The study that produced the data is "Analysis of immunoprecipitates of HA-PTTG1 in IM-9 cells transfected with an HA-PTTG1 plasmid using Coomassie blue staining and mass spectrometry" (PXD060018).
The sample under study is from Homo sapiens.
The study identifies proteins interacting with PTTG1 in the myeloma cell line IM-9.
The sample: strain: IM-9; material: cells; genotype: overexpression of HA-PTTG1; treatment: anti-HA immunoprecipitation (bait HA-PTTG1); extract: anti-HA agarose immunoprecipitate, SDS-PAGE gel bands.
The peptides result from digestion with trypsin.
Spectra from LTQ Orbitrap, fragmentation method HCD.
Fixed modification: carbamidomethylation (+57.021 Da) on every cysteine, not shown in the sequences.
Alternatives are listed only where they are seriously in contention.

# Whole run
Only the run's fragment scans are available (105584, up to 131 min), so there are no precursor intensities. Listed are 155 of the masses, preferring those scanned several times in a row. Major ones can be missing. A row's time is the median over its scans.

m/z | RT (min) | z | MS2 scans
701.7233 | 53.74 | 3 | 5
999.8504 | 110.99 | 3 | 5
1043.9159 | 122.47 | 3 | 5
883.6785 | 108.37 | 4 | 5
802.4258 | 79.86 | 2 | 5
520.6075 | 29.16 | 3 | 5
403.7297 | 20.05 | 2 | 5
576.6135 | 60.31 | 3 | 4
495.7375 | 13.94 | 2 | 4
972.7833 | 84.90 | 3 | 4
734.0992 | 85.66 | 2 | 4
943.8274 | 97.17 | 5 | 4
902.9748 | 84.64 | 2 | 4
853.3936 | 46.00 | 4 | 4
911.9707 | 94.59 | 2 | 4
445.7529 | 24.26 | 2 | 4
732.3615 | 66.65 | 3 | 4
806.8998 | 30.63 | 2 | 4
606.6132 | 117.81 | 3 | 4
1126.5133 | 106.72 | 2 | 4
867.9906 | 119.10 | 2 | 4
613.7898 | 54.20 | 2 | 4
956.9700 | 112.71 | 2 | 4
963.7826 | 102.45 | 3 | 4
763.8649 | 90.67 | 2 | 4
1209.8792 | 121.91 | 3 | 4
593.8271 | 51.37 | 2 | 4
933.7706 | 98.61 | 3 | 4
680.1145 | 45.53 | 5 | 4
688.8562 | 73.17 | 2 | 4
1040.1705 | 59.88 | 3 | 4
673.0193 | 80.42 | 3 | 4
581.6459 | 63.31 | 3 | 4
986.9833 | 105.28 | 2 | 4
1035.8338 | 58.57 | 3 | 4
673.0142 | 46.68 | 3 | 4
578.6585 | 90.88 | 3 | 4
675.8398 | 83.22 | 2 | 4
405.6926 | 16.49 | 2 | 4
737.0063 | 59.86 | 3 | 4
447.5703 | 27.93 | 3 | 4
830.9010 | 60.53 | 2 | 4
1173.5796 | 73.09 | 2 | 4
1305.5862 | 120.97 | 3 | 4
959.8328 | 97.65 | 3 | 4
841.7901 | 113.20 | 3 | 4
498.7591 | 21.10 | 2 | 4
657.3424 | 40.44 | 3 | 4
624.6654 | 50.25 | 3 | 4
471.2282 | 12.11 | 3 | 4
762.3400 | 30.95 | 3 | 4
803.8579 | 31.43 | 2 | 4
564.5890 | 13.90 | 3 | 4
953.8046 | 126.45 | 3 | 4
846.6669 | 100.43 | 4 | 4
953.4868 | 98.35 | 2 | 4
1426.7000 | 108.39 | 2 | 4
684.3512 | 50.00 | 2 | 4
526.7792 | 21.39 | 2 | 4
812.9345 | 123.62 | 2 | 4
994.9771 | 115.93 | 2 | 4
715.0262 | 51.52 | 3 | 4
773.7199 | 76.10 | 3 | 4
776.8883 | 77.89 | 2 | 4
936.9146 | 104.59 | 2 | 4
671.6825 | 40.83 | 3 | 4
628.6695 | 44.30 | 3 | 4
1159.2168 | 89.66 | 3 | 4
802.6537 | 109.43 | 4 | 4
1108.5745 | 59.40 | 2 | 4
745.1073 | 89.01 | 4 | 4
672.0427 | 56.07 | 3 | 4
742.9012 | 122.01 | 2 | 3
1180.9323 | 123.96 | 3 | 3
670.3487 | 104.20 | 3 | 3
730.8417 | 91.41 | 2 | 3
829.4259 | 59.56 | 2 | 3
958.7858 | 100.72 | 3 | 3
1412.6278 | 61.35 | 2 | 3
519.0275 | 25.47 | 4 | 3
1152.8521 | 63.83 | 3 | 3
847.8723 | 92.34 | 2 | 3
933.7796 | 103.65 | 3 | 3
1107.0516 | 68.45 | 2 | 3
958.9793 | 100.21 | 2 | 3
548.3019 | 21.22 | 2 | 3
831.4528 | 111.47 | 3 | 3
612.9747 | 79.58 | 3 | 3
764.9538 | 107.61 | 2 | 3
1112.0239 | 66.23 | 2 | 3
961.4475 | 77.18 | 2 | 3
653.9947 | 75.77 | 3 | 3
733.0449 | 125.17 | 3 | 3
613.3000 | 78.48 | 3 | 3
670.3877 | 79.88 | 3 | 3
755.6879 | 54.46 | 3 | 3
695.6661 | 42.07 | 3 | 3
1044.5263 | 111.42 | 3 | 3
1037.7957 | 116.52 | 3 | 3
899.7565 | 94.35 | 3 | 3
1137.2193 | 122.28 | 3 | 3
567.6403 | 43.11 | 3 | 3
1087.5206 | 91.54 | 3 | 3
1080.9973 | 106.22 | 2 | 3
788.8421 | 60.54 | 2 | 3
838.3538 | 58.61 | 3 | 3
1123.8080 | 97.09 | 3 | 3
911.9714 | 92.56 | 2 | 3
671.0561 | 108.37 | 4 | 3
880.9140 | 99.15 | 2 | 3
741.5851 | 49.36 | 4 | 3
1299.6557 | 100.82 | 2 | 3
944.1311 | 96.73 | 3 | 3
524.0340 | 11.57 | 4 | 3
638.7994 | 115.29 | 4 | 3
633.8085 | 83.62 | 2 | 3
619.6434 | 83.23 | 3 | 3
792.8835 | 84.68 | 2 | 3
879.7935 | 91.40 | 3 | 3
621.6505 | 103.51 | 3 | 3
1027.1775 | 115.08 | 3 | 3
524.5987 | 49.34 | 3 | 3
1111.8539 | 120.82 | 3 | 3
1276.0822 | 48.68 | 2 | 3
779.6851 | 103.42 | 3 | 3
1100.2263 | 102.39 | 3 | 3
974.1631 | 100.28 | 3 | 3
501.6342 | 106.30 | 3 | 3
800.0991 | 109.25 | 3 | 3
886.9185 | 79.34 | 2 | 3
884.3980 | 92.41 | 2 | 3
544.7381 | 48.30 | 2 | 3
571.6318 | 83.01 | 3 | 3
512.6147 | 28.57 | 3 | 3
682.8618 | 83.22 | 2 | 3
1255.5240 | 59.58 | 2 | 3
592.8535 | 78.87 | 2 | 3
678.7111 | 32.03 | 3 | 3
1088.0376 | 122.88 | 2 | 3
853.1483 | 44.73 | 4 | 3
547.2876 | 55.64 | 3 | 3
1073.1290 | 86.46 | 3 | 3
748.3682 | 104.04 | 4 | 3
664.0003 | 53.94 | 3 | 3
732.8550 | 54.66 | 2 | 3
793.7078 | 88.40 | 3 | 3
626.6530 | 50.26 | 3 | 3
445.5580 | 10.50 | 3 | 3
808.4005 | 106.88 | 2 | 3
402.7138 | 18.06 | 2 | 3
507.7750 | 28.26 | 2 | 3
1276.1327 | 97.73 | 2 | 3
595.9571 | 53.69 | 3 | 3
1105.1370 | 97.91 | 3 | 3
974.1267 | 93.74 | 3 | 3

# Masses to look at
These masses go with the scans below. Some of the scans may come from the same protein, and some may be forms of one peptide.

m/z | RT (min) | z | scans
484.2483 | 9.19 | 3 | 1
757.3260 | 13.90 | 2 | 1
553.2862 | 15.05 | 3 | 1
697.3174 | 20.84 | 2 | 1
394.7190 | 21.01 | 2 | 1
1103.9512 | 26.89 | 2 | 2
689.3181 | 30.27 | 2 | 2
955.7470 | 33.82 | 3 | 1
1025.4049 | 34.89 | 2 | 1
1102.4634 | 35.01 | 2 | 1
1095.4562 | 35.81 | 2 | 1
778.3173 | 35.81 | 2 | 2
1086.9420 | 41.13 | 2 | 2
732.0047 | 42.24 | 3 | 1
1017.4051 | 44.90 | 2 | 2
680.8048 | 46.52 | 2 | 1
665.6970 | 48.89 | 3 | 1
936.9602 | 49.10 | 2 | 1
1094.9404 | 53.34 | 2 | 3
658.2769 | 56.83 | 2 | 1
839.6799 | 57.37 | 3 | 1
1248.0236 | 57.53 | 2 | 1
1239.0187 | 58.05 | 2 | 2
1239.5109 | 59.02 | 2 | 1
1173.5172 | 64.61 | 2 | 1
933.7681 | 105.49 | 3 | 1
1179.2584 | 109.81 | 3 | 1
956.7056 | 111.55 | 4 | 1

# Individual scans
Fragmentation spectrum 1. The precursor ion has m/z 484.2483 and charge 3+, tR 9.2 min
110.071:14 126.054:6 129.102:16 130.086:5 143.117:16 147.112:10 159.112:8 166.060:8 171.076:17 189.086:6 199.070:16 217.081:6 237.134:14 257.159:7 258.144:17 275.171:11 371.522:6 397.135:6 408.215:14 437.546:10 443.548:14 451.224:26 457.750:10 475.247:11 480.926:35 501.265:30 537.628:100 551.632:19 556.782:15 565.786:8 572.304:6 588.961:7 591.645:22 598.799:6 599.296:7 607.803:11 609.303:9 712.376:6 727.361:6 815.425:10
Identified fragments:
147.11	y1 +K
275.17	y2 +Q
451.22	y7++
607.80	y10++ +EAL
237.13	b2 +VH
129.10	y1-H2O
130.09	y1-NH3
257.16	y2-H2O
258.14	y2-NH3
598.80	y10-H2O++
599.30	y10-NH3++
110.07	imm. H
Candidates, best first:
1. VHEALHNHHTQK	0.85

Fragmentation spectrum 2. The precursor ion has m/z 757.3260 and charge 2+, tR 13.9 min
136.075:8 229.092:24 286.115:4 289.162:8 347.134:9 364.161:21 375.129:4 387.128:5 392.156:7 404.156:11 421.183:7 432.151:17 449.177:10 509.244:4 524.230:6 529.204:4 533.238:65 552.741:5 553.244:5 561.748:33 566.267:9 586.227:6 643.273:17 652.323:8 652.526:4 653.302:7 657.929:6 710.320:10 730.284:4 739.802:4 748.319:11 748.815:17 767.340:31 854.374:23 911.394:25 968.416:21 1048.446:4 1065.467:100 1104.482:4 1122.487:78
Identified fragments:
289.16	y3 +GGR
509.24	y5 +GY
566.27	y6 +G
653.30	y7 +S
710.32	y8 +G
767.34	y9 +G
854.37	y10 +S
911.39	y11 +G
968.42	y12 +G
1065.47	y13 +P
533.24	y13++
1122.49	y14 +G
561.75	y14++
229.09	b3 +GGN
392.16	b4 +Y
449.18	b5 +G
1048.45	y13-NH3
524.23	y13-H2O++
1104.48	y14-H2O
552.74	y14-H2O++
375.13	b4-NH3
432.15	b5-NH3
529.20	b6-NH3
586.23	b7-NH3
730.28	b9-NH3
364.16	a4
421.18	a5
748.32	p-H2O++
748.82	p-NH3++
136.08	imm. Y
553.24	y14-H2O++ isotope
Candidates, best first:
1. GGNYGPGGSGGSGGYGGR	0.99
Source protein: Heterogeneous nuclear ribonucleoproteins A2/B1 (HNRNPA2B1, P22626)

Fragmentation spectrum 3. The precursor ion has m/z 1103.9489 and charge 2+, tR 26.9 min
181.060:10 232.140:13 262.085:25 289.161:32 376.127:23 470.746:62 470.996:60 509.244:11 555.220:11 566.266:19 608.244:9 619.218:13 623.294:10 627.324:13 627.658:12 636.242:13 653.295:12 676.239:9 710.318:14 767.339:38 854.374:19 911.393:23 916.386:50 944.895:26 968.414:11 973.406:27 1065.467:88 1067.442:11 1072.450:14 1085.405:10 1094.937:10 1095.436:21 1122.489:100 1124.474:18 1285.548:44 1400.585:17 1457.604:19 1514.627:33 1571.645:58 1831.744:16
Compared with scan 2, this peptide measures about 693.25 Da heavier. Recurring here: that scan's y7, y8, y9, y10, y11, y12, y13 and y14. Shifted by that mass: scan 2's b4 to 1085.41 (b11 here).
Identified fragments:
232.14	y2 +GR
289.16	y3 +G
509.24	y5 +GY
566.27	y6 +G
653.30	y7 +S
710.32	y8 +G
767.34	y9 +G
854.37	y10 +S
911.39	y11 +G
968.41	y12 +G
1065.47	y13 +P
1122.49	y14 +G
1285.55	y15 +Y
1400.59	y16 +N[+0.9840]
1457.60	y17 +G
1514.63	y18 +G
1571.65	y19 +G
1831.74	y21 +PY
916.39	y21++
944.90	y22++ +G
973.41	y23++ +G
262.09	b2 +NM[+15.9949]
376.13	b4 +GG
636.24	b6 +PY
1085.41	b11
619.22	b6-NH3
676.24	b7-NH3
608.24	a6
1094.94	p-H2O++
1095.44	p-NH3++
Candidates, best first:
1. NM[+15.9949]GGPYGGGN[+0.9840]YGPGGSGGSGGYGGR	0.99
Source protein: Heterogeneous nuclear ribonucleoproteins A2/B1 (HNRNPA2B1, P22626)

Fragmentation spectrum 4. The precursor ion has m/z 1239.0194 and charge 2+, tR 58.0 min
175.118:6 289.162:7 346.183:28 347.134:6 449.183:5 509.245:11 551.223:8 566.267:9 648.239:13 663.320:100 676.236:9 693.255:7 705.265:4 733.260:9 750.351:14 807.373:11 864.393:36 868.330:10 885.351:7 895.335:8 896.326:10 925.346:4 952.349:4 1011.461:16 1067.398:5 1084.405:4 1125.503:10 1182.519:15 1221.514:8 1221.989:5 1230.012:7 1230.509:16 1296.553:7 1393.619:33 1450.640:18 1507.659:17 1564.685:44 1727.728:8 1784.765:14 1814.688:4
Identified fragments:
175.12	y1 +R
289.16	y3 +GG
346.18	y4 +G
509.25	y5 +Y
566.27	y6 +G
663.32	y7 +P
750.35	y8 +S
807.37	y9 +G
864.39	y10 +G
1011.46	y11 +F
1125.50	y12 +N
1182.52	y13 +G
1296.55	y15 +GG
1393.62	y16 +P
1450.64	y17 +G
1507.66	y18 +G
1564.69	y19 +G
1727.73	y20 +Y
1784.77	y21 +G
693.26	b7
1084.41	b12
1814.69	b21
676.24	b7-NH3
733.26	b8-NH3
895.34	b9-H2O
896.33	b9-NH3
952.35	b10-H2O
1230.01	p-H2O++
1230.51	p-NH3++
Candidates, best first:
1. GFGD[-18.0106]GYNGYGGGPGGGNFGGSPGYGGGR	0.80
Source protein: Heterogeneous nuclear ribonucleoproteins A2/B1 (HNRNPA2B1, P22626), if the peptide is right

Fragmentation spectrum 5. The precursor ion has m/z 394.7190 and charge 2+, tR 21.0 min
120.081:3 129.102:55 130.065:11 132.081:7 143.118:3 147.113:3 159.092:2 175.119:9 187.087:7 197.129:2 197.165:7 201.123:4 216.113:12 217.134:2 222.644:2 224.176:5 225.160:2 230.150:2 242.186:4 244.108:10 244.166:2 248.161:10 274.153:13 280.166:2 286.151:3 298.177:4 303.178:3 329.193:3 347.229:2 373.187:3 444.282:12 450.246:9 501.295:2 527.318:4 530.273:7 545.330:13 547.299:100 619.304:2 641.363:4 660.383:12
Identified fragments:
147.11	y1 +K
244.17	y2 +P
444.28	y4 +IS
222.64	y4++
545.33	y5 +T
244.11	b2 +WG
129.10	y1-H2O
527.32	y5-H2O
216.11	a2
159.09	imm. W
Candidates, best first:
1. WGTISPK	0.90
Source protein: Disco-interacting protein 2 homolog C (DIP2C, Q9Y2E4)

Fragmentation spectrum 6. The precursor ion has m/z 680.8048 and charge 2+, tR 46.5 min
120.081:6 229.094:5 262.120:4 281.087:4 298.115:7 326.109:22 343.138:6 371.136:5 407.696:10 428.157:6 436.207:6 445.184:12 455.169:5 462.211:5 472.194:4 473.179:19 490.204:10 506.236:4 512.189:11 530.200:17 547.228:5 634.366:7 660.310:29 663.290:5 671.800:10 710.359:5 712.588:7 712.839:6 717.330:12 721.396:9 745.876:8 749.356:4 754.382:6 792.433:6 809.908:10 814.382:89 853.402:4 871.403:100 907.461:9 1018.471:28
Identified fragments:
506.24	y4
660.31	y6 +PG
717.33	y7 +G
814.38	y8 +P
407.70	y8++
871.40	y9 +G
436.21	y9++
1018.47	y10 +F
229.09	b4
343.14	b5 +N
490.20	b6 +F
547.23	b7 +G
853.40	y9-H2O
326.11	b5-NH3
472.19	b6-H2O
473.18	b6-NH3
530.20	b7-NH3
462.21	a6
671.80	p-H2O++
262.12	int(NF)
120.08	imm. F
Candidates, best first:
1. GGGGNFGPGPGSN[-17.0265]FR	0.70
Source protein: Heterogeneous nuclear ribonucleoproteins A2/B1 (HNRNPA2B1, P22626), if the peptide is right

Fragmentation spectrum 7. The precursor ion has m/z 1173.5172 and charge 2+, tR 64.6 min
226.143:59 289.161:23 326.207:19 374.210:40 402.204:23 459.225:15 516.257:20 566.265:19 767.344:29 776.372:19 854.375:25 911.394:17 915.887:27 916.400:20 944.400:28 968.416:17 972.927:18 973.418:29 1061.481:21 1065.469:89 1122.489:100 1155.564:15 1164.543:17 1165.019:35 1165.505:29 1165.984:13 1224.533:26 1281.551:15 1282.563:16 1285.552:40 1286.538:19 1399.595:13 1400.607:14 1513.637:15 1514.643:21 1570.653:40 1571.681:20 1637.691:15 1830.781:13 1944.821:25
Relative to scan 2, this peptide measures about 832.38 Da heavier. Shared peaks include that scan's y3, y6, y9, y10, y11, y12, y13 and y14. Shifted by that mass: scan 2's b4 to 1224.53 (b12 here), b5 to 1281.55 (b13 here).
Identified fragments:
289.16	y3 +GGR
566.27	y6 +GGY
767.34	y9 +GGS
854.38	y10 +S
911.39	y11 +G
968.42	y12 +G
1065.47	y13 +P
1122.49	y14 +G
1285.55	y15 +Y
1399.60	y16 +N
1513.64	y18 +GG
1570.65	y19 +G
1830.78	y21 +PY
915.89	y21++
944.40	y22++ +G
1944.82	y23 +G
972.93	y23++
1224.53	b12
1281.55	b13 +G
1282.56	b13 isotope
1400.61	y16 isotope
1514.64	y18 isotope
Candidates, best first:
1. RNMGGPYGGGNYGPGGSGGSGGYGGR	0.90
Source protein: Heterogeneous nuclear ribonucleoproteins A2/B1 (HNRNPA2B1, P22626)

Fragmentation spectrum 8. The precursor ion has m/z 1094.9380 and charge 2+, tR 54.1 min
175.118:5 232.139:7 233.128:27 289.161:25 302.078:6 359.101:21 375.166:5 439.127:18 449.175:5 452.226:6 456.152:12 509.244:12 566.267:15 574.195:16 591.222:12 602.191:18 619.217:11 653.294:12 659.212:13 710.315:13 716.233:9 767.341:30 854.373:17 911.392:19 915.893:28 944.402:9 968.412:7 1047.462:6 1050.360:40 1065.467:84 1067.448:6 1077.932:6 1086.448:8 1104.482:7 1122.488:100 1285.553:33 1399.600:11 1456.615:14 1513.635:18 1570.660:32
Relative to scan 3, this peptide measures about 18.02 Da lighter. The peaks in common include that scan's y8, y9, y10, y11, y12, y13, y14 and y15.
Identified fragments:
175.12	y1 +R
232.14	y2 +G
289.16	y3 +G
452.23	y4 +Y
509.24	y5 +G
566.27	y6 +G
653.29	y7 +S
710.32	y8 +G
767.34	y9 +G
854.37	y10 +S
911.39	y11 +G
968.41	y12 +G
1065.47	y13 +P
1122.49	y14 +G
1285.55	y15 +Y
1399.60	y16 +N
1456.62	y17 +G
1513.64	y18 +G
1570.66	y19 +G
915.89	y21++ +PY
944.40	y22++ +G
302.08	b3 +N[-17.0265]M[+15.9949]G
359.10	b4 +G
456.15	b5 +P
619.22	b6 +Y
1047.46	y13-H2O
1104.48	y14-H2O
439.13	b5-NH3
602.19	b6-NH3
659.21	b7-NH3
716.23	b8-NH3
1050.36	b11-NH3
591.22	a6
375.17	int(GGPY)
Candidates, best first:
1. N[-17.0265]M[+15.9949]GGPYGGGNYGPGGSGGSGGYGGR	0.75
Source protein: Heterogeneous nuclear ribonucleoproteins A2/B1 (HNRNPA2B1, P22626), if the peptide is right

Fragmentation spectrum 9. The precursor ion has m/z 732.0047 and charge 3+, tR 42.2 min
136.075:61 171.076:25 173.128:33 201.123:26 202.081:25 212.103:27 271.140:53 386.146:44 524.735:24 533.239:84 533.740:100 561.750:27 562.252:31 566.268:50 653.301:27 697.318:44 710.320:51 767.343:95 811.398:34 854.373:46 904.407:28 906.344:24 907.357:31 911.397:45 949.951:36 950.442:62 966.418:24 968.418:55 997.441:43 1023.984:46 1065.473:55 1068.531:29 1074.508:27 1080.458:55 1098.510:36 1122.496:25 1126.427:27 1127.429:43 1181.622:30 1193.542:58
Identified fragments:
697.32	y13++
904.41	y17++
997.44	y19++ +GE
201.12	b2 +VT
173.13	a2
Candidates, best first:
1. VTGEADVEFATHEDAVAAM[+15.9949]SK	0.55
Source protein: Heterogeneous nuclear ribonucleoprotein H (HNRNPH1, P31943), if the peptide is right

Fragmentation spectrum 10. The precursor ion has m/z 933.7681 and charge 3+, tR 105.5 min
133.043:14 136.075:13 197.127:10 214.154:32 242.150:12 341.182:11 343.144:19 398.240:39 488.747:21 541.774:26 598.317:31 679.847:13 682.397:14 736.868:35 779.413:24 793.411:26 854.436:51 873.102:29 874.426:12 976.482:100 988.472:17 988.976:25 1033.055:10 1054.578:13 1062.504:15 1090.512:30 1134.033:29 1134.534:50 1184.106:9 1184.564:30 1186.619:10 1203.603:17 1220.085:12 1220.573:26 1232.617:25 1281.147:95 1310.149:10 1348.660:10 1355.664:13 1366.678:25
Identified fragments:
398.24	y4
682.40	y6 +RQ
1054.58	y9 +SWV
1348.66	y11 +YM
988.47	y16++
1090.51	y18++ +GF
1134.03	y19++ +S
1184.56	y20++ +T
1220.09	y21++ +A
343.14	b3-H2O
133.04	imm. C(cam)
136.08	imm. Y
988.98	y16++ isotope
1134.53	y19++ isotope
Candidates, best first:
1. LSCATSGFTFTDYYMSWVRQPPGK	0.90

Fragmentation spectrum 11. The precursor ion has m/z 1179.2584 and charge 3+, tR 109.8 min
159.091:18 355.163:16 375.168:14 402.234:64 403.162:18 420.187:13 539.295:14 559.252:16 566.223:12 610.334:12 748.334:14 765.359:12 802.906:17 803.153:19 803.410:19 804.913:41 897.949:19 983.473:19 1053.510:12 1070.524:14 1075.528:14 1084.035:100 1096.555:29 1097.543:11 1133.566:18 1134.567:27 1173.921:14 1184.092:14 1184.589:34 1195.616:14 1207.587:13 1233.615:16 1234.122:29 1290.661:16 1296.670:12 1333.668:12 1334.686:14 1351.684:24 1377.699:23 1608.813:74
Identified fragments:
402.23	y4
539.30	y5 +H
610.33	y6 +A
983.47	y9 +CNV
1096.56	y10 +I
1195.62	y11 +V
1296.67	y12 +T
1608.81	y15 +PSQ
804.91	y15++
897.95	y16++ +W
1084.04	y20++
1133.57	y21++ +V
1184.09	y22++ +T
1233.62	y23++ +V
1333.67	y25++ +SL
420.19	b4
1070.52	b10
1075.53	y20-NH3++
403.16	b4-NH3
566.22	b5-NH3
765.36	b7-H2O
1351.68	b13-H2O
375.17	int(STW)
559.25	int(PSSTW)
159.09	imm. W
1184.59	y22++ isotope
1234.12	y23++ isotope
Candidates, best first:
1. QSGFYSLSSLVTVPSSTWPSQTVICNVAHPASK	0.90

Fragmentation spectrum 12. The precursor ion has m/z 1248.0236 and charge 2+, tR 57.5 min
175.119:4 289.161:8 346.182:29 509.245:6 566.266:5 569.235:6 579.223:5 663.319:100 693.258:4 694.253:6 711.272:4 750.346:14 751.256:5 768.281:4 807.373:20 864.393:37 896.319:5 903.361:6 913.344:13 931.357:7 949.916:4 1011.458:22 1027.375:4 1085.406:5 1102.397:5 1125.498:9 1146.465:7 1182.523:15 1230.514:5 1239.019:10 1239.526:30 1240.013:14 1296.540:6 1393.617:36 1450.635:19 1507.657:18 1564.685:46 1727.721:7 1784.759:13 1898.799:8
Identified fragments:
175.12	y1 +R
289.16	y3 +GG
346.18	y4 +G
509.25	y5 +Y
566.27	y6 +G
663.32	y7 +P
750.35	y8 +S
807.37	y9 +G
864.39	y10 +G
1011.46	y11 +F
1125.50	y12 +N
1182.52	y13 +G
1239.53	y14 +G
1393.62	y16 +PG
1450.64	y17 +G
1507.66	y18 +G
1564.69	y19 +G
1727.72	y20 +Y
1784.76	y21 +G
1898.80	y22 +N
949.92	y22++
711.27	b7
768.28	b8 +G
931.36	b9 +Y
579.22	b6-H2O
693.26	b7-H2O
694.25	b7-NH3
751.26	b8-NH3
913.34	b9-H2O
1027.38	b11-H2O
1085.41	b12-NH3
903.36	a9
1239.02	p-H2O++
Candidates, best first:
1. GFGDGYNGYGGGPGGGNFGGSPGYGGGR	0.99
Source protein: Heterogeneous nuclear ribonucleoproteins A2/B1 (HNRNPA2B1, P22626)

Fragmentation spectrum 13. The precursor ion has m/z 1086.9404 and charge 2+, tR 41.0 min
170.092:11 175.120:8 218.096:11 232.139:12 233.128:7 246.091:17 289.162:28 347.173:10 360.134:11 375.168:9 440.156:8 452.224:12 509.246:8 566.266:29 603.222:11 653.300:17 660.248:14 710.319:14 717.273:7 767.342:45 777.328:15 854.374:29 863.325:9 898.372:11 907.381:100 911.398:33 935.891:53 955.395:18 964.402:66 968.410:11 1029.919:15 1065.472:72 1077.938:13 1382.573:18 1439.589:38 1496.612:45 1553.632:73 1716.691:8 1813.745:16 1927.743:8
Against scan 7, the neutral mass is about 173.15 Da lighter. Shared peaks include that scan's y3, y6, y9, y10, y11, y12 and y13.
Identified fragments:
175.12	y1 +R
232.14	y2 +G
289.16	y3 +G
452.22	y4 +Y
509.25	y5 +G
566.27	y6 +G
653.30	y7 +S
710.32	y8 +G
767.34	y9 +G
854.37	y10 +S
911.40	y11 +G
968.41	y12 +G
1065.47	y13 +P
1382.57	y16 +N[-17.0265]YG
1439.59	y17 +G
1496.61	y18 +G
1553.63	y19 +G
777.33	y19++
1716.69	y20 +Y
1813.75	y21 +P
907.38	y21++
935.89	y22++ +G
964.40	y23++ +G
1029.92	y24++ +M
246.09	b2 +NM
360.13	b4 +GG
898.37	y21-H2O++
955.40	y23-H2O++
440.16	b5-NH3
603.22	b6-NH3
660.25	b7-NH3
717.27	b8-NH3
218.10	a2
1077.94	p-H2O++
375.17	int(GGPY)
Candidates, best first:
1. NMGGPYGGGN[-17.0265]YGPGGSGGSGGYGGR	0.70
Source protein: Heterogeneous nuclear ribonucleoproteins A2/B1 (HNRNPA2B1, P22626), if the peptide is right

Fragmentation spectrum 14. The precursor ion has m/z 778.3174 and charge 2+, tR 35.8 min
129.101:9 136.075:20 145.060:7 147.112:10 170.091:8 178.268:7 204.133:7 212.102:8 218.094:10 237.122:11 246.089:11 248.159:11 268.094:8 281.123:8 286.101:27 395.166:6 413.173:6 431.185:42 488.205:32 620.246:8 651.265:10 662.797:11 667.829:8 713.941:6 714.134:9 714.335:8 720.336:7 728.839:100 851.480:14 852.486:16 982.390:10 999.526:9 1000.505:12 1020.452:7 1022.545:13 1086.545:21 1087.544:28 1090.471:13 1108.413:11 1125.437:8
Identified fragments:
431.19	y6
488.21	y7 +G
651.27	y8 +Y
246.09	b2 +NM
620.25	b6
1125.44	b12
413.17	y6-H2O
1108.41	b12-NH3
218.09	a2
212.10	int(GGP)
136.08	imm. Y
Candidates, best first:
1. NMGGPYGGGNYGPGGSGG	0.90
Source protein: Heterogeneous nuclear ribonucleoproteins A2/B1 (HNRNPA2B1, P22626)

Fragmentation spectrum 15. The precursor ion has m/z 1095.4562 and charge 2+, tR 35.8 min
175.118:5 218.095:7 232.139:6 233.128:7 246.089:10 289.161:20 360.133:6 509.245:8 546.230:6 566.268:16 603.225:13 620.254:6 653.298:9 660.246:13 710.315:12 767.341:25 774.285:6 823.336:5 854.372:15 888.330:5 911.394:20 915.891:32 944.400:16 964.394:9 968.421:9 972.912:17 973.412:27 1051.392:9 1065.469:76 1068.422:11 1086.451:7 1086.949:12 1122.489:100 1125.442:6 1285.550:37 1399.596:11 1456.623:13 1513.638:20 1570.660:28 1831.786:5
Compared with scan 7, the neutral mass is about 156.12 Da lighter. The peaks in common include scan 7's y14, y15, y16, y18, y19, y21++, y22++ and y23++. Moved by the same mass: scan 7's b12 to 1068.42 (b11 here), b13 to 1125.44 (b12 here).
Identified fragments:
175.12	y1 +R
232.14	y2 +G
289.16	y3 +G
509.25	y5 +GY
566.27	y6 +G
653.30	y7 +S
710.32	y8 +G
767.34	y9 +G
854.37	y10 +S
911.39	y11 +G
968.42	y12 +G
1065.47	y13 +P
1122.49	y14 +G
1285.55	y15 +Y
1399.60	y16 +N
1456.62	y17 +G
1513.64	y18 +G
1570.66	y19 +G
915.89	y21++ +PY
944.40	y22++ +G
972.91	y23++ +G
246.09	b2 +NM
360.13	b4 +GG
620.25	b6 +PY
1068.42	b11
1125.44	b12 +G
964.39	y23-NH3++
603.23	b6-NH3
660.25	b7-NH3
774.29	b9-NH3
888.33	b10-NH3
1051.39	b11-NH3
218.10	a2
1086.45	p-H2O++
1086.95	p-NH3++
546.23	int(PYGGGN)
973.41	y23++ isotope
Candidates, best first:
1. NMGGPYGGGNYGPGGSGGSGGYGGR	0.99
Source protein: Heterogeneous nuclear ribonucleoproteins A2/B1 (HNRNPA2B1, P22626)

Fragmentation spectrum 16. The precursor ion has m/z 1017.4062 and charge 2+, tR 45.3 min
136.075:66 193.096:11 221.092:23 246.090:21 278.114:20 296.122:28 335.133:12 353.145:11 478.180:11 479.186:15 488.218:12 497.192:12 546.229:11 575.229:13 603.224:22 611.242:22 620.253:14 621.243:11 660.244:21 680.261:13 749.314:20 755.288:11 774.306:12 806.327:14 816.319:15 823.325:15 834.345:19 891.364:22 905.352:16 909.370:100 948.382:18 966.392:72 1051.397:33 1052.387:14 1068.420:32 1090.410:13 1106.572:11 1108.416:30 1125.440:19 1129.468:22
Against scan 15, this peptide measures about 156.10 Da lighter. Recurring here: that scan's b2, b6, b11 and b12. Moved by the same mass: that scan's y5 to 353.15 (y4 here), y9 to 611.24 (y8 here), y11 to 755.29 (y10 here), y13 to 909.37 (y12 here), y14 to 966.39 (y13 here).
Identified fragments:
296.12	y3 +YGG
353.15	y4 +G
611.24	y8
755.29	y10 +GS
909.37	y12 +PG
966.39	y13 +G
246.09	b2 +NM
620.25	b6
905.35	b10
1068.42	b11 +Y
1125.44	b12 +G
278.11	y3-H2O
335.13	y4-H2O
479.19	y6-H2O
680.26	y9-H2O
891.36	y12-H2O
948.38	y13-H2O
603.22	b6-NH3
660.24	b7-NH3
1051.40	b11-NH3
1108.42	b12-NH3
193.10	int(YG-CO)
221.09	int(YG)
546.23	int(PYGGGN)
136.08	imm. Y
Candidates, best first:
1. NMGGPYGGGNYGPGGSGGSGGYGG	0.90
Source protein: Heterogeneous nuclear ribonucleoproteins A2/B1 (HNRNPA2B1, P22626)

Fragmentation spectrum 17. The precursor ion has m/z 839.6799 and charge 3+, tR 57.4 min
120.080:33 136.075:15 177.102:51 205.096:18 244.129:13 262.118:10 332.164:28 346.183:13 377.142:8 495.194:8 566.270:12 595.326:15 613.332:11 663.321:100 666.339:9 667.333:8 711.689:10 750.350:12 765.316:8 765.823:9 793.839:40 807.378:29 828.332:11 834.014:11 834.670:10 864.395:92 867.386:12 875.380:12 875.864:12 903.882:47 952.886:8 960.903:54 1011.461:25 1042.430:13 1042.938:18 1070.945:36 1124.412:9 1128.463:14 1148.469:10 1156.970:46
Identified fragments: no assignments
Candidates, best first: unknown

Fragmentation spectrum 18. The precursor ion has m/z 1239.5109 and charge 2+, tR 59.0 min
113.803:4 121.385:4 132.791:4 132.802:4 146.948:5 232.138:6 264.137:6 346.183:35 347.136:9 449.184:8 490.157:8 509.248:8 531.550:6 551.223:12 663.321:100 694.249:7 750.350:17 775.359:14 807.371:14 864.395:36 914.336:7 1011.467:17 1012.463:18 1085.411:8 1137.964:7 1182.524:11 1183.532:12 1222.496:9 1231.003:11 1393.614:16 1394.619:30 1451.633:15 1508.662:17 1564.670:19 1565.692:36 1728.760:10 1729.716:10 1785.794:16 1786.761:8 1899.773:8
Identified fragments:
232.14	y2 +GR
346.18	y4 +GG
509.25	y5 +Y
663.32	y7 +PG
750.35	y8 +S
807.37	y9 +G
864.40	y10 +G
1011.47	y11 +F
1182.52	y13 +GN
1393.61	y16 +PGG
1564.67	y19 +GGG
694.25	b7
914.34	b9 +GY
1085.41	b12 +GGG
1231.00	p-NH3++
1012.46	y11 isotope
1183.53	y13 isotope
Candidates, best first:
1. GFGDGYN[-17.0265]GYGGGPGGGNFGGSPGYGGGR	0.35
Source protein: Heterogeneous nuclear ribonucleoproteins A2/B1 (HNRNPA2B1, P22626), if the peptide is right

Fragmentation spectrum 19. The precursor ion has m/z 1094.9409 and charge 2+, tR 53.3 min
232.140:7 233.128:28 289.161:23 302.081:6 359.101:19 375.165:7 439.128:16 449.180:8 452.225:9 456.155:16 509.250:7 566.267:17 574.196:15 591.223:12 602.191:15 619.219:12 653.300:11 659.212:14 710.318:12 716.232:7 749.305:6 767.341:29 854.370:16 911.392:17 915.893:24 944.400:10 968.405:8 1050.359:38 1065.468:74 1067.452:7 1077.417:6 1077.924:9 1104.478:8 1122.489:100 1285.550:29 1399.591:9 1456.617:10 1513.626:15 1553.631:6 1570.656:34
Against scan 15, this peptide measures about 1.03 Da lighter. Recurring here: scan 15's y14, y15, y16, y17, y18, y19, y21++ and y22++. Moved by the same mass: that scan's b4 to 359.10, b6 to 619.22.
Identified fragments:
232.14	y2 +GR
289.16	y3 +G
452.23	y4 +Y
509.25	y5 +G
566.27	y6 +G
653.30	y7 +S
710.32	y8 +G
767.34	y9 +G
854.37	y10 +S
911.39	y11 +G
968.41	y12 +G
1065.47	y13 +P
1122.49	y14 +G
1285.55	y15 +Y
1399.59	y16 +N
1456.62	y17 +G
1513.63	y18 +G
1570.66	y19 +G
915.89	y21++ +PY
944.40	y22++ +G
302.08	b3 +N[-17.0265]M[+15.9949]G
359.10	b4 +G
456.16	b5 +P
619.22	b6 +Y
1104.48	y14-H2O
1553.63	y19-NH3
439.13	b5-NH3
602.19	b6-NH3
659.21	b7-NH3
716.23	b8-NH3
1050.36	b11-NH3
591.22	a6
375.17	int(GGPY)
Candidates, best first:
1. N[-17.0265]M[+15.9949]GGPYGGGNYGPGGSGGSGGYGGR	0.75
Source protein: Heterogeneous nuclear ribonucleoproteins A2/B1 (HNRNPA2B1, P22626), if the peptide is right

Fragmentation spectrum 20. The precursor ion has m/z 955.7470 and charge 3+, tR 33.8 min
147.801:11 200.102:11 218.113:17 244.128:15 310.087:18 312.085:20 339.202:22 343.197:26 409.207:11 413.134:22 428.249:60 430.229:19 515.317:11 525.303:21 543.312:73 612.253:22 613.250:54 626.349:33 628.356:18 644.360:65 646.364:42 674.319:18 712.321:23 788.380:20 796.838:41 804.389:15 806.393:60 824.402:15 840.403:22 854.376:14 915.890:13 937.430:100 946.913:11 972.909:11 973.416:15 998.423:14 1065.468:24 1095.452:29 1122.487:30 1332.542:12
Relative to scan 7, this peptide measures about 519.20 Da heavier. Recurring here: that scan's y10, y13, y14, y21++ and y23++.
Identified fragments:
854.38	y10
1065.47	y13 +PGG
1122.49	y14 +G
915.89	y21++
972.91	y23++ +GG
1095.45	y25++ +NM
973.42	y23++ isotope
Candidates, best first:
1. GNFGGSRNMGGPYGGGNYGPGGSGGSGGYGGR	0.60
Source protein: Heterogeneous nuclear ribonucleoproteins A2/B1 (HNRNPA2B1, P22626), if the peptide is right

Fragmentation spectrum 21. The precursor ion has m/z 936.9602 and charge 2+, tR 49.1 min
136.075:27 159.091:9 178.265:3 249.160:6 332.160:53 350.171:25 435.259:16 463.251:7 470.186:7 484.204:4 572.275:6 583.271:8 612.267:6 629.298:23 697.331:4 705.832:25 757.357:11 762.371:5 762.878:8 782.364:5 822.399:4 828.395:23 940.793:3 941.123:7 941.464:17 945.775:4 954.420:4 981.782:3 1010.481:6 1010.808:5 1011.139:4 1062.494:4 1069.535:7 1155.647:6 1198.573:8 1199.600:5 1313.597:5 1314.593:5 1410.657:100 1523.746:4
Identified fragments:
572.28	y5
629.30	y6 +G
757.36	y7 +Q
828.40	y8 +A
941.46	y9 +I
1069.54	y10 +Q
1198.57	y11 +E
1313.60	y12 +D
1410.66	y13 +P
705.83	y13++
1523.75	y14 +I
762.37	y14++
350.17	b3 +VSY
463.25	b4 +I
612.27	y6-NH3
332.16	b3-H2O
435.26	a4
470.19	int(PDEQ)
583.27	int(PDEQI)
136.08	imm. Y
762.88	y14++ isotope
1314.59	y12 isotope
Candidates, best first:
1. VSYIPDEQIAQGPENGR	0.99
Source protein: Insulin-like growth factor 2 mRNA-binding protein 1 (IGF2BP1, Q9NZI8)

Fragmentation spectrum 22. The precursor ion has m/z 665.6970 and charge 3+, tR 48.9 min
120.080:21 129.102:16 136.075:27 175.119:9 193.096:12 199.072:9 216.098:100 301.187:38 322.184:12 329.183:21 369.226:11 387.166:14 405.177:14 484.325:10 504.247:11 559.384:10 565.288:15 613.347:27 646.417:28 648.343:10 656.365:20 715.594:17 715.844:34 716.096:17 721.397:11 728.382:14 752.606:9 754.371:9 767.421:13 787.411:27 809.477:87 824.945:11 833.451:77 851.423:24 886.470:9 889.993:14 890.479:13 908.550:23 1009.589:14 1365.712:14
Identified fragments: no assignments
Candidates, best first: unidentified

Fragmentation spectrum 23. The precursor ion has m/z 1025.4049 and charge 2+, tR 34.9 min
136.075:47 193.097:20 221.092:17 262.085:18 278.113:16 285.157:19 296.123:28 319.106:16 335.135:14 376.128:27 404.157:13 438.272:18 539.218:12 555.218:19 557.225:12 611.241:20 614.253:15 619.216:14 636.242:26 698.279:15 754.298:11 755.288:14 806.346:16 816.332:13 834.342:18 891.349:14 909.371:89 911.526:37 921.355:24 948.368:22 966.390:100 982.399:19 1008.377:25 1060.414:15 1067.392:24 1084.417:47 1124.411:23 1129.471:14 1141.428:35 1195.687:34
Relative to scan 16, the neutral mass is about 16.00 Da heavier. Shared peaks include that scan's y3, y8, y10, y12 and y13. Moved by the same mass: that scan's b2 to 262.09, b6 to 636.24, b10 to 921.36, b11 to 1084.42, b12 to 1141.43.
Identified fragments:
296.12	y3 +YGG
611.24	y8
698.28	y9 +S
755.29	y10 +G
909.37	y12 +PG
966.39	y13 +G
1129.47	y14 +Y
262.09	b2 +NM[+15.9949]
319.11	b3 +G
376.13	b4 +G
636.24	b6 +PY
921.36	b10
1084.42	b11 +Y
1141.43	b12 +G
278.11	y3-H2O
335.14	y4-H2O
891.35	y12-H2O
948.37	y13-H2O
619.22	b6-NH3
1067.39	b11-NH3
1124.41	b12-NH3
193.10	int(YG-CO)
221.09	int(YG)
136.08	imm. Y
Candidates, best first:
1. NM[+15.9949]GGPYGGGNYGPGGSGGSGGYGG	0.90
Source protein: Heterogeneous nuclear ribonucleoproteins A2/B1 (HNRNPA2B1, P22626)

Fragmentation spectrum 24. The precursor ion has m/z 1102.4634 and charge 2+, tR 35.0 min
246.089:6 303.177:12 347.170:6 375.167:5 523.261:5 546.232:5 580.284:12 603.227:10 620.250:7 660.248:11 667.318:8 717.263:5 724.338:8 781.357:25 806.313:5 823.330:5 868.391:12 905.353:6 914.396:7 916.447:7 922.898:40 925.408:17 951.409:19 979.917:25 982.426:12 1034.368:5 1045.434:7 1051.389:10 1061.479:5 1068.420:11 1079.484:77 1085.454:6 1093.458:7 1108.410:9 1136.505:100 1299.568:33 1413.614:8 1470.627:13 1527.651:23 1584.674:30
Compared with scan 15, the neutral mass is about 14.01 Da heavier. The peaks in common include that scan's b2, b6 and b11. Shifted by that mass: scan 15's y3 to 303.18, y5 to 523.26, y6 to 580.28, y7 to 667.32, y8 to 724.34.
Identified fragments:
303.18	y3 +GGR[+14.0157]
523.26	y5 +GY
580.28	y6 +G
667.32	y7 +S
724.34	y8 +G
781.36	y9 +G
868.39	y10 +S
925.41	y11 +G
982.43	y12 +G
1079.48	y13 +P
1136.51	y14 +G
1299.57	y15 +Y
1413.61	y16 +N
1470.63	y17 +G
1527.65	y18 +G
1584.67	y19 +G
922.90	y21++ +PY
951.41	y22++ +G
979.92	y23++ +G
1045.43	y24++ +M
246.09	b2 +NM
620.25	b6
905.35	b10
1068.42	b11 +Y
1061.48	y13-H2O
914.40	y21-NH3++
603.23	b6-NH3
660.25	b7-NH3
717.26	b8-NH3
1051.39	b11-NH3
1108.41	b12-NH3
1093.46	p-H2O++
375.17	int(GGPY)
546.23	int(PYGGGN)
Candidates, best first:
1. NMGGPYGGGNYGPGGSGGSGGYGGR[+14.0157]	0.85
Source protein: Heterogeneous nuclear ribonucleoproteins A2/B1 (HNRNPA2B1, P22626)

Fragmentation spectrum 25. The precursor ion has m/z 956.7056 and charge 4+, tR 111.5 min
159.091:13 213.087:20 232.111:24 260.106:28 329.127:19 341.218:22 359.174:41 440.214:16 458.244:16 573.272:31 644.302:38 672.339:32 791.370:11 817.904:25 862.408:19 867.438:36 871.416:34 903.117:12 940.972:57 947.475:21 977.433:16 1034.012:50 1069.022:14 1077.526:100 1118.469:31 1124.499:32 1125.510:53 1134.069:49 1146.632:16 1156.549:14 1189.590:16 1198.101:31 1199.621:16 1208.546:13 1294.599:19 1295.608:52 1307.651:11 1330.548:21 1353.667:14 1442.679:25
Identified fragments:
1307.65	y11
817.90	y14++ +NNV
867.44	y15++ +V
940.97	y16++ +F
1034.01	y17++ +W
1077.53	y18++ +S
1134.07	y19++ +I
1198.10	y20++ +Q
1353.67	y23++ +PDV
260.11	b2 +CV
359.17	b3 +V
458.24	b4 +V
573.27	b5 +D
672.34	b6 +V
1118.47	b10
1330.55	b12 +PD
1069.02	y18-NH3++
1189.59	y20-NH3++
232.11	a2
213.09	int(DP)
341.22	int(VQI)
440.21	int(PDVQ)
159.09	imm. W
Candidates, best first:
1. CVVVDVSEDDPDVQISWFVNNVEVHTAQTQTHR	0.90

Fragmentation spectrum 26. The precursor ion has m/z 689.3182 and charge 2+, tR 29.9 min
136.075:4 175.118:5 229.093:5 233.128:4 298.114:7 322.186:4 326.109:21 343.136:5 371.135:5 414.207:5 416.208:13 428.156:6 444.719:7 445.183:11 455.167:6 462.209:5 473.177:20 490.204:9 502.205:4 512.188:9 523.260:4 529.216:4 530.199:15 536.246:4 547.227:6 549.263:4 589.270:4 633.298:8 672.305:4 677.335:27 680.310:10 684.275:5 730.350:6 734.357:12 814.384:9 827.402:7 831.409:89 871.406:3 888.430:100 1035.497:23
Identified fragments:
175.12	y1 +R
322.19	y2 +F
523.26	y4 +SN
677.34	y6 +PG
734.36	y7 +G
831.41	y8 +P
416.21	y8++
888.43	y9 +G
444.72	y9++
1035.50	y10 +F
229.09	b4
343.14	b5 +N
490.20	b6 +F
547.23	b7 +G
814.38	y8-NH3
871.41	y9-NH3
326.11	b5-NH3
473.18	b6-NH3
529.22	b7-H2O
530.20	b7-NH3
684.28	b9-NH3
462.21	a6
680.31	p-H2O++
Candidates, best first:
1. GGGGNFGPGPGSNFR	0.99
Source protein: Heterogeneous nuclear ribonucleoproteins A2/B1 (HNRNPA2B1, P22626)

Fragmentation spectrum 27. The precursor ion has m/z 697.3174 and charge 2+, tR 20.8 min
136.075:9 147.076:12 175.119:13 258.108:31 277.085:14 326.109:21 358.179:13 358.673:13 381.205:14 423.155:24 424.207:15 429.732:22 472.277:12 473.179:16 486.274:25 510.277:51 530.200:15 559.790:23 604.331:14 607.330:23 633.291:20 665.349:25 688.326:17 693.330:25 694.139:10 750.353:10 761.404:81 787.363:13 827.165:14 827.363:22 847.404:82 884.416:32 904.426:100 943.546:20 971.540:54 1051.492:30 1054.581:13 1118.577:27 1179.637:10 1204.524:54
Identified fragments:
175.12	y1 +R
693.33	y6
750.35	y7 +G
847.40	y8 +P
424.21	y8++
904.43	y9 +G
1051.49	y10 +F
326.11	b5-NH3
473.18	b6-NH3
530.20	b7-NH3
258.11	int(P[+15.9949]GS)
Candidates, best first:
1. GGGGNFGPGP[+15.9949]GSNFR	0.35
Source protein: Heterogeneous nuclear ribonucleoproteins A2/B1 (HNRNPA2B1, P22626), if the peptide is right

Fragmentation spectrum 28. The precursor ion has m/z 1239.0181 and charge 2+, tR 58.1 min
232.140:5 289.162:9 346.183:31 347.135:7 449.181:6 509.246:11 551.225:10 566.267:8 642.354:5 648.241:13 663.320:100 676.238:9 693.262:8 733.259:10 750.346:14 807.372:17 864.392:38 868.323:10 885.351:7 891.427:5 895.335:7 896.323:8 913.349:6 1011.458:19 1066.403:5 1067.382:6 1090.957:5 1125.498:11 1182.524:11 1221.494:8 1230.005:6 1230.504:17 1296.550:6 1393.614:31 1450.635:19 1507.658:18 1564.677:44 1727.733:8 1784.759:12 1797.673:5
Compared with scan 12, this peptide measures about 18.01 Da lighter. The peaks in common include that scan's y12, y13, y16, y17, y18, y19, y20 and y21. Shifted by that mass: that scan's b7 to 693.26, b9 to 913.35.
Identified fragments:
232.14	y2 +GR
289.16	y3 +G
346.18	y4 +G
509.25	y5 +Y
566.27	y6 +G
663.32	y7 +P
750.35	y8 +S
807.37	y9 +G
864.39	y10 +G
1011.46	y11 +F
1125.50	y12 +N
1182.52	y13 +G
1296.55	y15 +GG
1393.61	y16 +P
1450.64	y17 +G
1507.66	y18 +G
1564.68	y19 +G
1727.73	y20 +Y
1784.76	y21 +G
693.26	b7
913.35	b9 +GY
676.24	b7-NH3
733.26	b8-NH3
895.34	b9-H2O
896.32	b9-NH3
1066.40	b12-H2O
1067.38	b12-NH3
1797.67	b21-NH3
885.35	a9
1230.01	p-H2O++
1230.50	p-NH3++
Candidates, best first:
1. GFGD[-18.0106]GYNGYGGGPGGGNFGGSPGYGGGR	0.80
Source protein: Heterogeneous nuclear ribonucleoproteins A2/B1 (HNRNPA2B1, P22626), if the peptide is right

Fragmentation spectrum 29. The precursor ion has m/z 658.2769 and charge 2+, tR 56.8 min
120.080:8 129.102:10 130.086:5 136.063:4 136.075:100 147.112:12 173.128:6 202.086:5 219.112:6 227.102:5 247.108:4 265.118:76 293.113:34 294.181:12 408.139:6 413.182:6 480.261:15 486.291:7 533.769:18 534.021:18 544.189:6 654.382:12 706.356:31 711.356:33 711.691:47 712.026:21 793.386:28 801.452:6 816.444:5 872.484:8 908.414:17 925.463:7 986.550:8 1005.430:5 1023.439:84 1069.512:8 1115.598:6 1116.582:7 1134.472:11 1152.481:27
Identified fragments:
147.11	y1 +K
294.18	y2 +F
480.26	y3 +W
706.36	y5 +PE
793.39	y6 +S
908.41	y7 +D
1023.44	y8 +D
1152.48	y9 +E
293.11	b2 +YE
408.14	b3 +D
129.10	y1-H2O
130.09	y1-NH3
1005.43	y8-H2O
1134.47	y9-H2O
265.12	a2
227.10	int(PE)
413.18	int(PEW)
120.08	imm. F
136.08	imm. Y
Candidates, best first:
1. YEDDSPEWFK	0.99
Source protein: Coagulation factor V (F5, P12259)

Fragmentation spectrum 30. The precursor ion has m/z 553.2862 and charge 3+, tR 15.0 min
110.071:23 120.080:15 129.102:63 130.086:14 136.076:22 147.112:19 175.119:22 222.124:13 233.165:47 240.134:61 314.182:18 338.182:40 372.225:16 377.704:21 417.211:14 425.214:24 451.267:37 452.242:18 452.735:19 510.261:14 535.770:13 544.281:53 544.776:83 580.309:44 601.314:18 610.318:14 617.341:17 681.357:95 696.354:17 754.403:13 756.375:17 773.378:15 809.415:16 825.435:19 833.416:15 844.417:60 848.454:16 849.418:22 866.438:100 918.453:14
Identified fragments:
147.11	y1 +K
696.35	y6
833.42	y7 +H
417.21	y7++
452.74	y8++ +A
617.34	b5
754.40	b6 +H
377.70	b6++
825.44	b7 +A
510.26	b9++ +HG
610.32	b11++ +LS
756.38	b13++ +YE
129.10	y1-H2O
130.09	y1-NH3
601.31	b11-H2O++
338.18	int(SLH)
110.07	imm. H
136.08	imm. Y
Candidates, best first:
1. RPYSLHAHGLSYEK	0.99
Source protein: Coagulation factor V (F5, P12259)

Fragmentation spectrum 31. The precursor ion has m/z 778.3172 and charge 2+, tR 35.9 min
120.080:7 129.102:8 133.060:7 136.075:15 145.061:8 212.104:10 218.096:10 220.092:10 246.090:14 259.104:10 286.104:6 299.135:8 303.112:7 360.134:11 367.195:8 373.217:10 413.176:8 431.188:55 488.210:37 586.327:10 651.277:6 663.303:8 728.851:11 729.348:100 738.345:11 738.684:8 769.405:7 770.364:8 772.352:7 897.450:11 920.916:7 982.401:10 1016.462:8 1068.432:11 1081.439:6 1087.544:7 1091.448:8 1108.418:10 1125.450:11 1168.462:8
The same precursor as scan 14 and at about the same time. Shared peaks include scan 14's b2, b12, y6, y7 and y8.
Identified fragments:
133.06	y2 +GG
220.09	y3 +S
431.19	y6 +PGG
488.21	y7 +G
651.28	y8 +Y
246.09	b2 +NM
303.11	b3 +G
360.13	b4 +G
1068.43	b11
1125.45	b12 +G
259.10	y4-H2O
413.18	y6-H2O
1081.44	y13-H2O
1108.42	b12-NH3
218.10	a2
145.06	int(GS)
212.10	int(GGP)
299.14	int(PGGS)
136.08	imm. Y
Candidates, best first:
1. NMGGPYGGGNYGPGGSGG	0.90
Source protein: Heterogeneous nuclear ribonucleoproteins A2/B1 (HNRNPA2B1, P22626)

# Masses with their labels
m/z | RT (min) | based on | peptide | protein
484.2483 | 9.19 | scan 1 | VHEALHNHHTQK | -
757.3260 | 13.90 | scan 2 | GGNYGPGGSGGSGGYGGR | HNRNPA2B1
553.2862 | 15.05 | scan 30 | RPYSLHAHGLSYEK | F5
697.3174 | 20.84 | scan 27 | GGGGNFGPGP[+15.9949]GSNFR (only a guess) | HNRNPA2B1, if the peptide is right
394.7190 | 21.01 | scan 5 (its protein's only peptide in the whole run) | WGTISPK | DIP2C (rests on one peptide)
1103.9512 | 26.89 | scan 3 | NM[+15.9949]GGPYGGGN[+0.9840]YGPGGSGGSGGYGGR | HNRNPA2B1
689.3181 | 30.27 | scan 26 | GGGGNFGPGPGSNFR | HNRNPA2B1
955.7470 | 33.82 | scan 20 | GNFGGSRNMGGPYGGGNYGPGGSGGSGGYGGR (uncertain) | HNRNPA2B1, if the peptide is right
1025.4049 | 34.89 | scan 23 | NM[+15.9949]GGPYGGGNYGPGGSGGSGGYGG | HNRNPA2B1
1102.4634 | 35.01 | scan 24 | NMGGPYGGGNYGPGGSGGSGGYGGR[+14.0157] | HNRNPA2B1
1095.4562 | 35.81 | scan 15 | NMGGPYGGGNYGPGGSGGSGGYGGR | HNRNPA2B1
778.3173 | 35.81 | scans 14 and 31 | NMGGPYGGGNYGPGGSGG | HNRNPA2B1
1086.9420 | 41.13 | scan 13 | NMGGPYGGGN[-17.0265]YGPGGSGGSGGYGGR (uncertain) | HNRNPA2B1, if the peptide is right
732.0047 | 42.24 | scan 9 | VTGEADVEFATHEDAVAAM[+15.9949]SK (uncertain) | HNRNPH1, if the peptide is right
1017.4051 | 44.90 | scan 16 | NMGGPYGGGNYGPGGSGGSGGYGG | HNRNPA2B1
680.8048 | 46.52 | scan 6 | GGGGNFGPGPGSN[-17.0265]FR (uncertain) | HNRNPA2B1, if the peptide is right
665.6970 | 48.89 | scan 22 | unassigned | -
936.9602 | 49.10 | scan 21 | VSYIPDEQIAQGPENGR | IGF2BP1
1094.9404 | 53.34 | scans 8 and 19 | N[-17.0265]M[+15.9949]GGPYGGGNYGPGGSGGSGGYGGR (uncertain) | HNRNPA2B1, if the peptide is right
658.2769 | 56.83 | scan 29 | YEDDSPEWFK | F5
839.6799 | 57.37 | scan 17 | unassigned | -
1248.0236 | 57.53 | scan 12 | GFGDGYNGYGGGPGGGNFGGSPGYGGGR | HNRNPA2B1
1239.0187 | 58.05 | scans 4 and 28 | GFGD[-18.0106]GYNGYGGGPGGGNFGGSPGYGGGR (uncertain) | HNRNPA2B1, if the peptide is right
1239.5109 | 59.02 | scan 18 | GFGDGYN[-17.0265]GYGGGPGGGNFGGSPGYGGGR (only a guess) | HNRNPA2B1, if the peptide is right
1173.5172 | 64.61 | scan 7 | RNMGGPYGGGNYGPGGSGGSGGYGGR | HNRNPA2B1
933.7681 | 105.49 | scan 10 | LSCATSGFTFTDYYMSWVRQPPGK | -
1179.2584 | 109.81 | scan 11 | QSGFYSLSSLVTVPSSTWPSQTVICNVAHPASK | -
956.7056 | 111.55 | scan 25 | CVVVDVSEDDPDVQISWFVNNVEVHTAQTQTHR | -

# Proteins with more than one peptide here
- Scans 2, 3, 7, 12, 14, 15, 16, 23, 24, 26 and 31: 7 peptides of Heterogeneous nuclear ribonucleoproteins A2/B1 (HNRNPA2B1, P22626). These scans cover residues 214-228, 239-266 and 325-350 of its 353 residues. Scans 4, 6, 8, 13, 18, 19, 20, 27 and 28 may belong here too.
- Scans 29 and 30: 2 peptides of Coagulation factor V (F5, P12259). These scans cover residues 1666-1679 and 1686-1695 of its 2224 residues.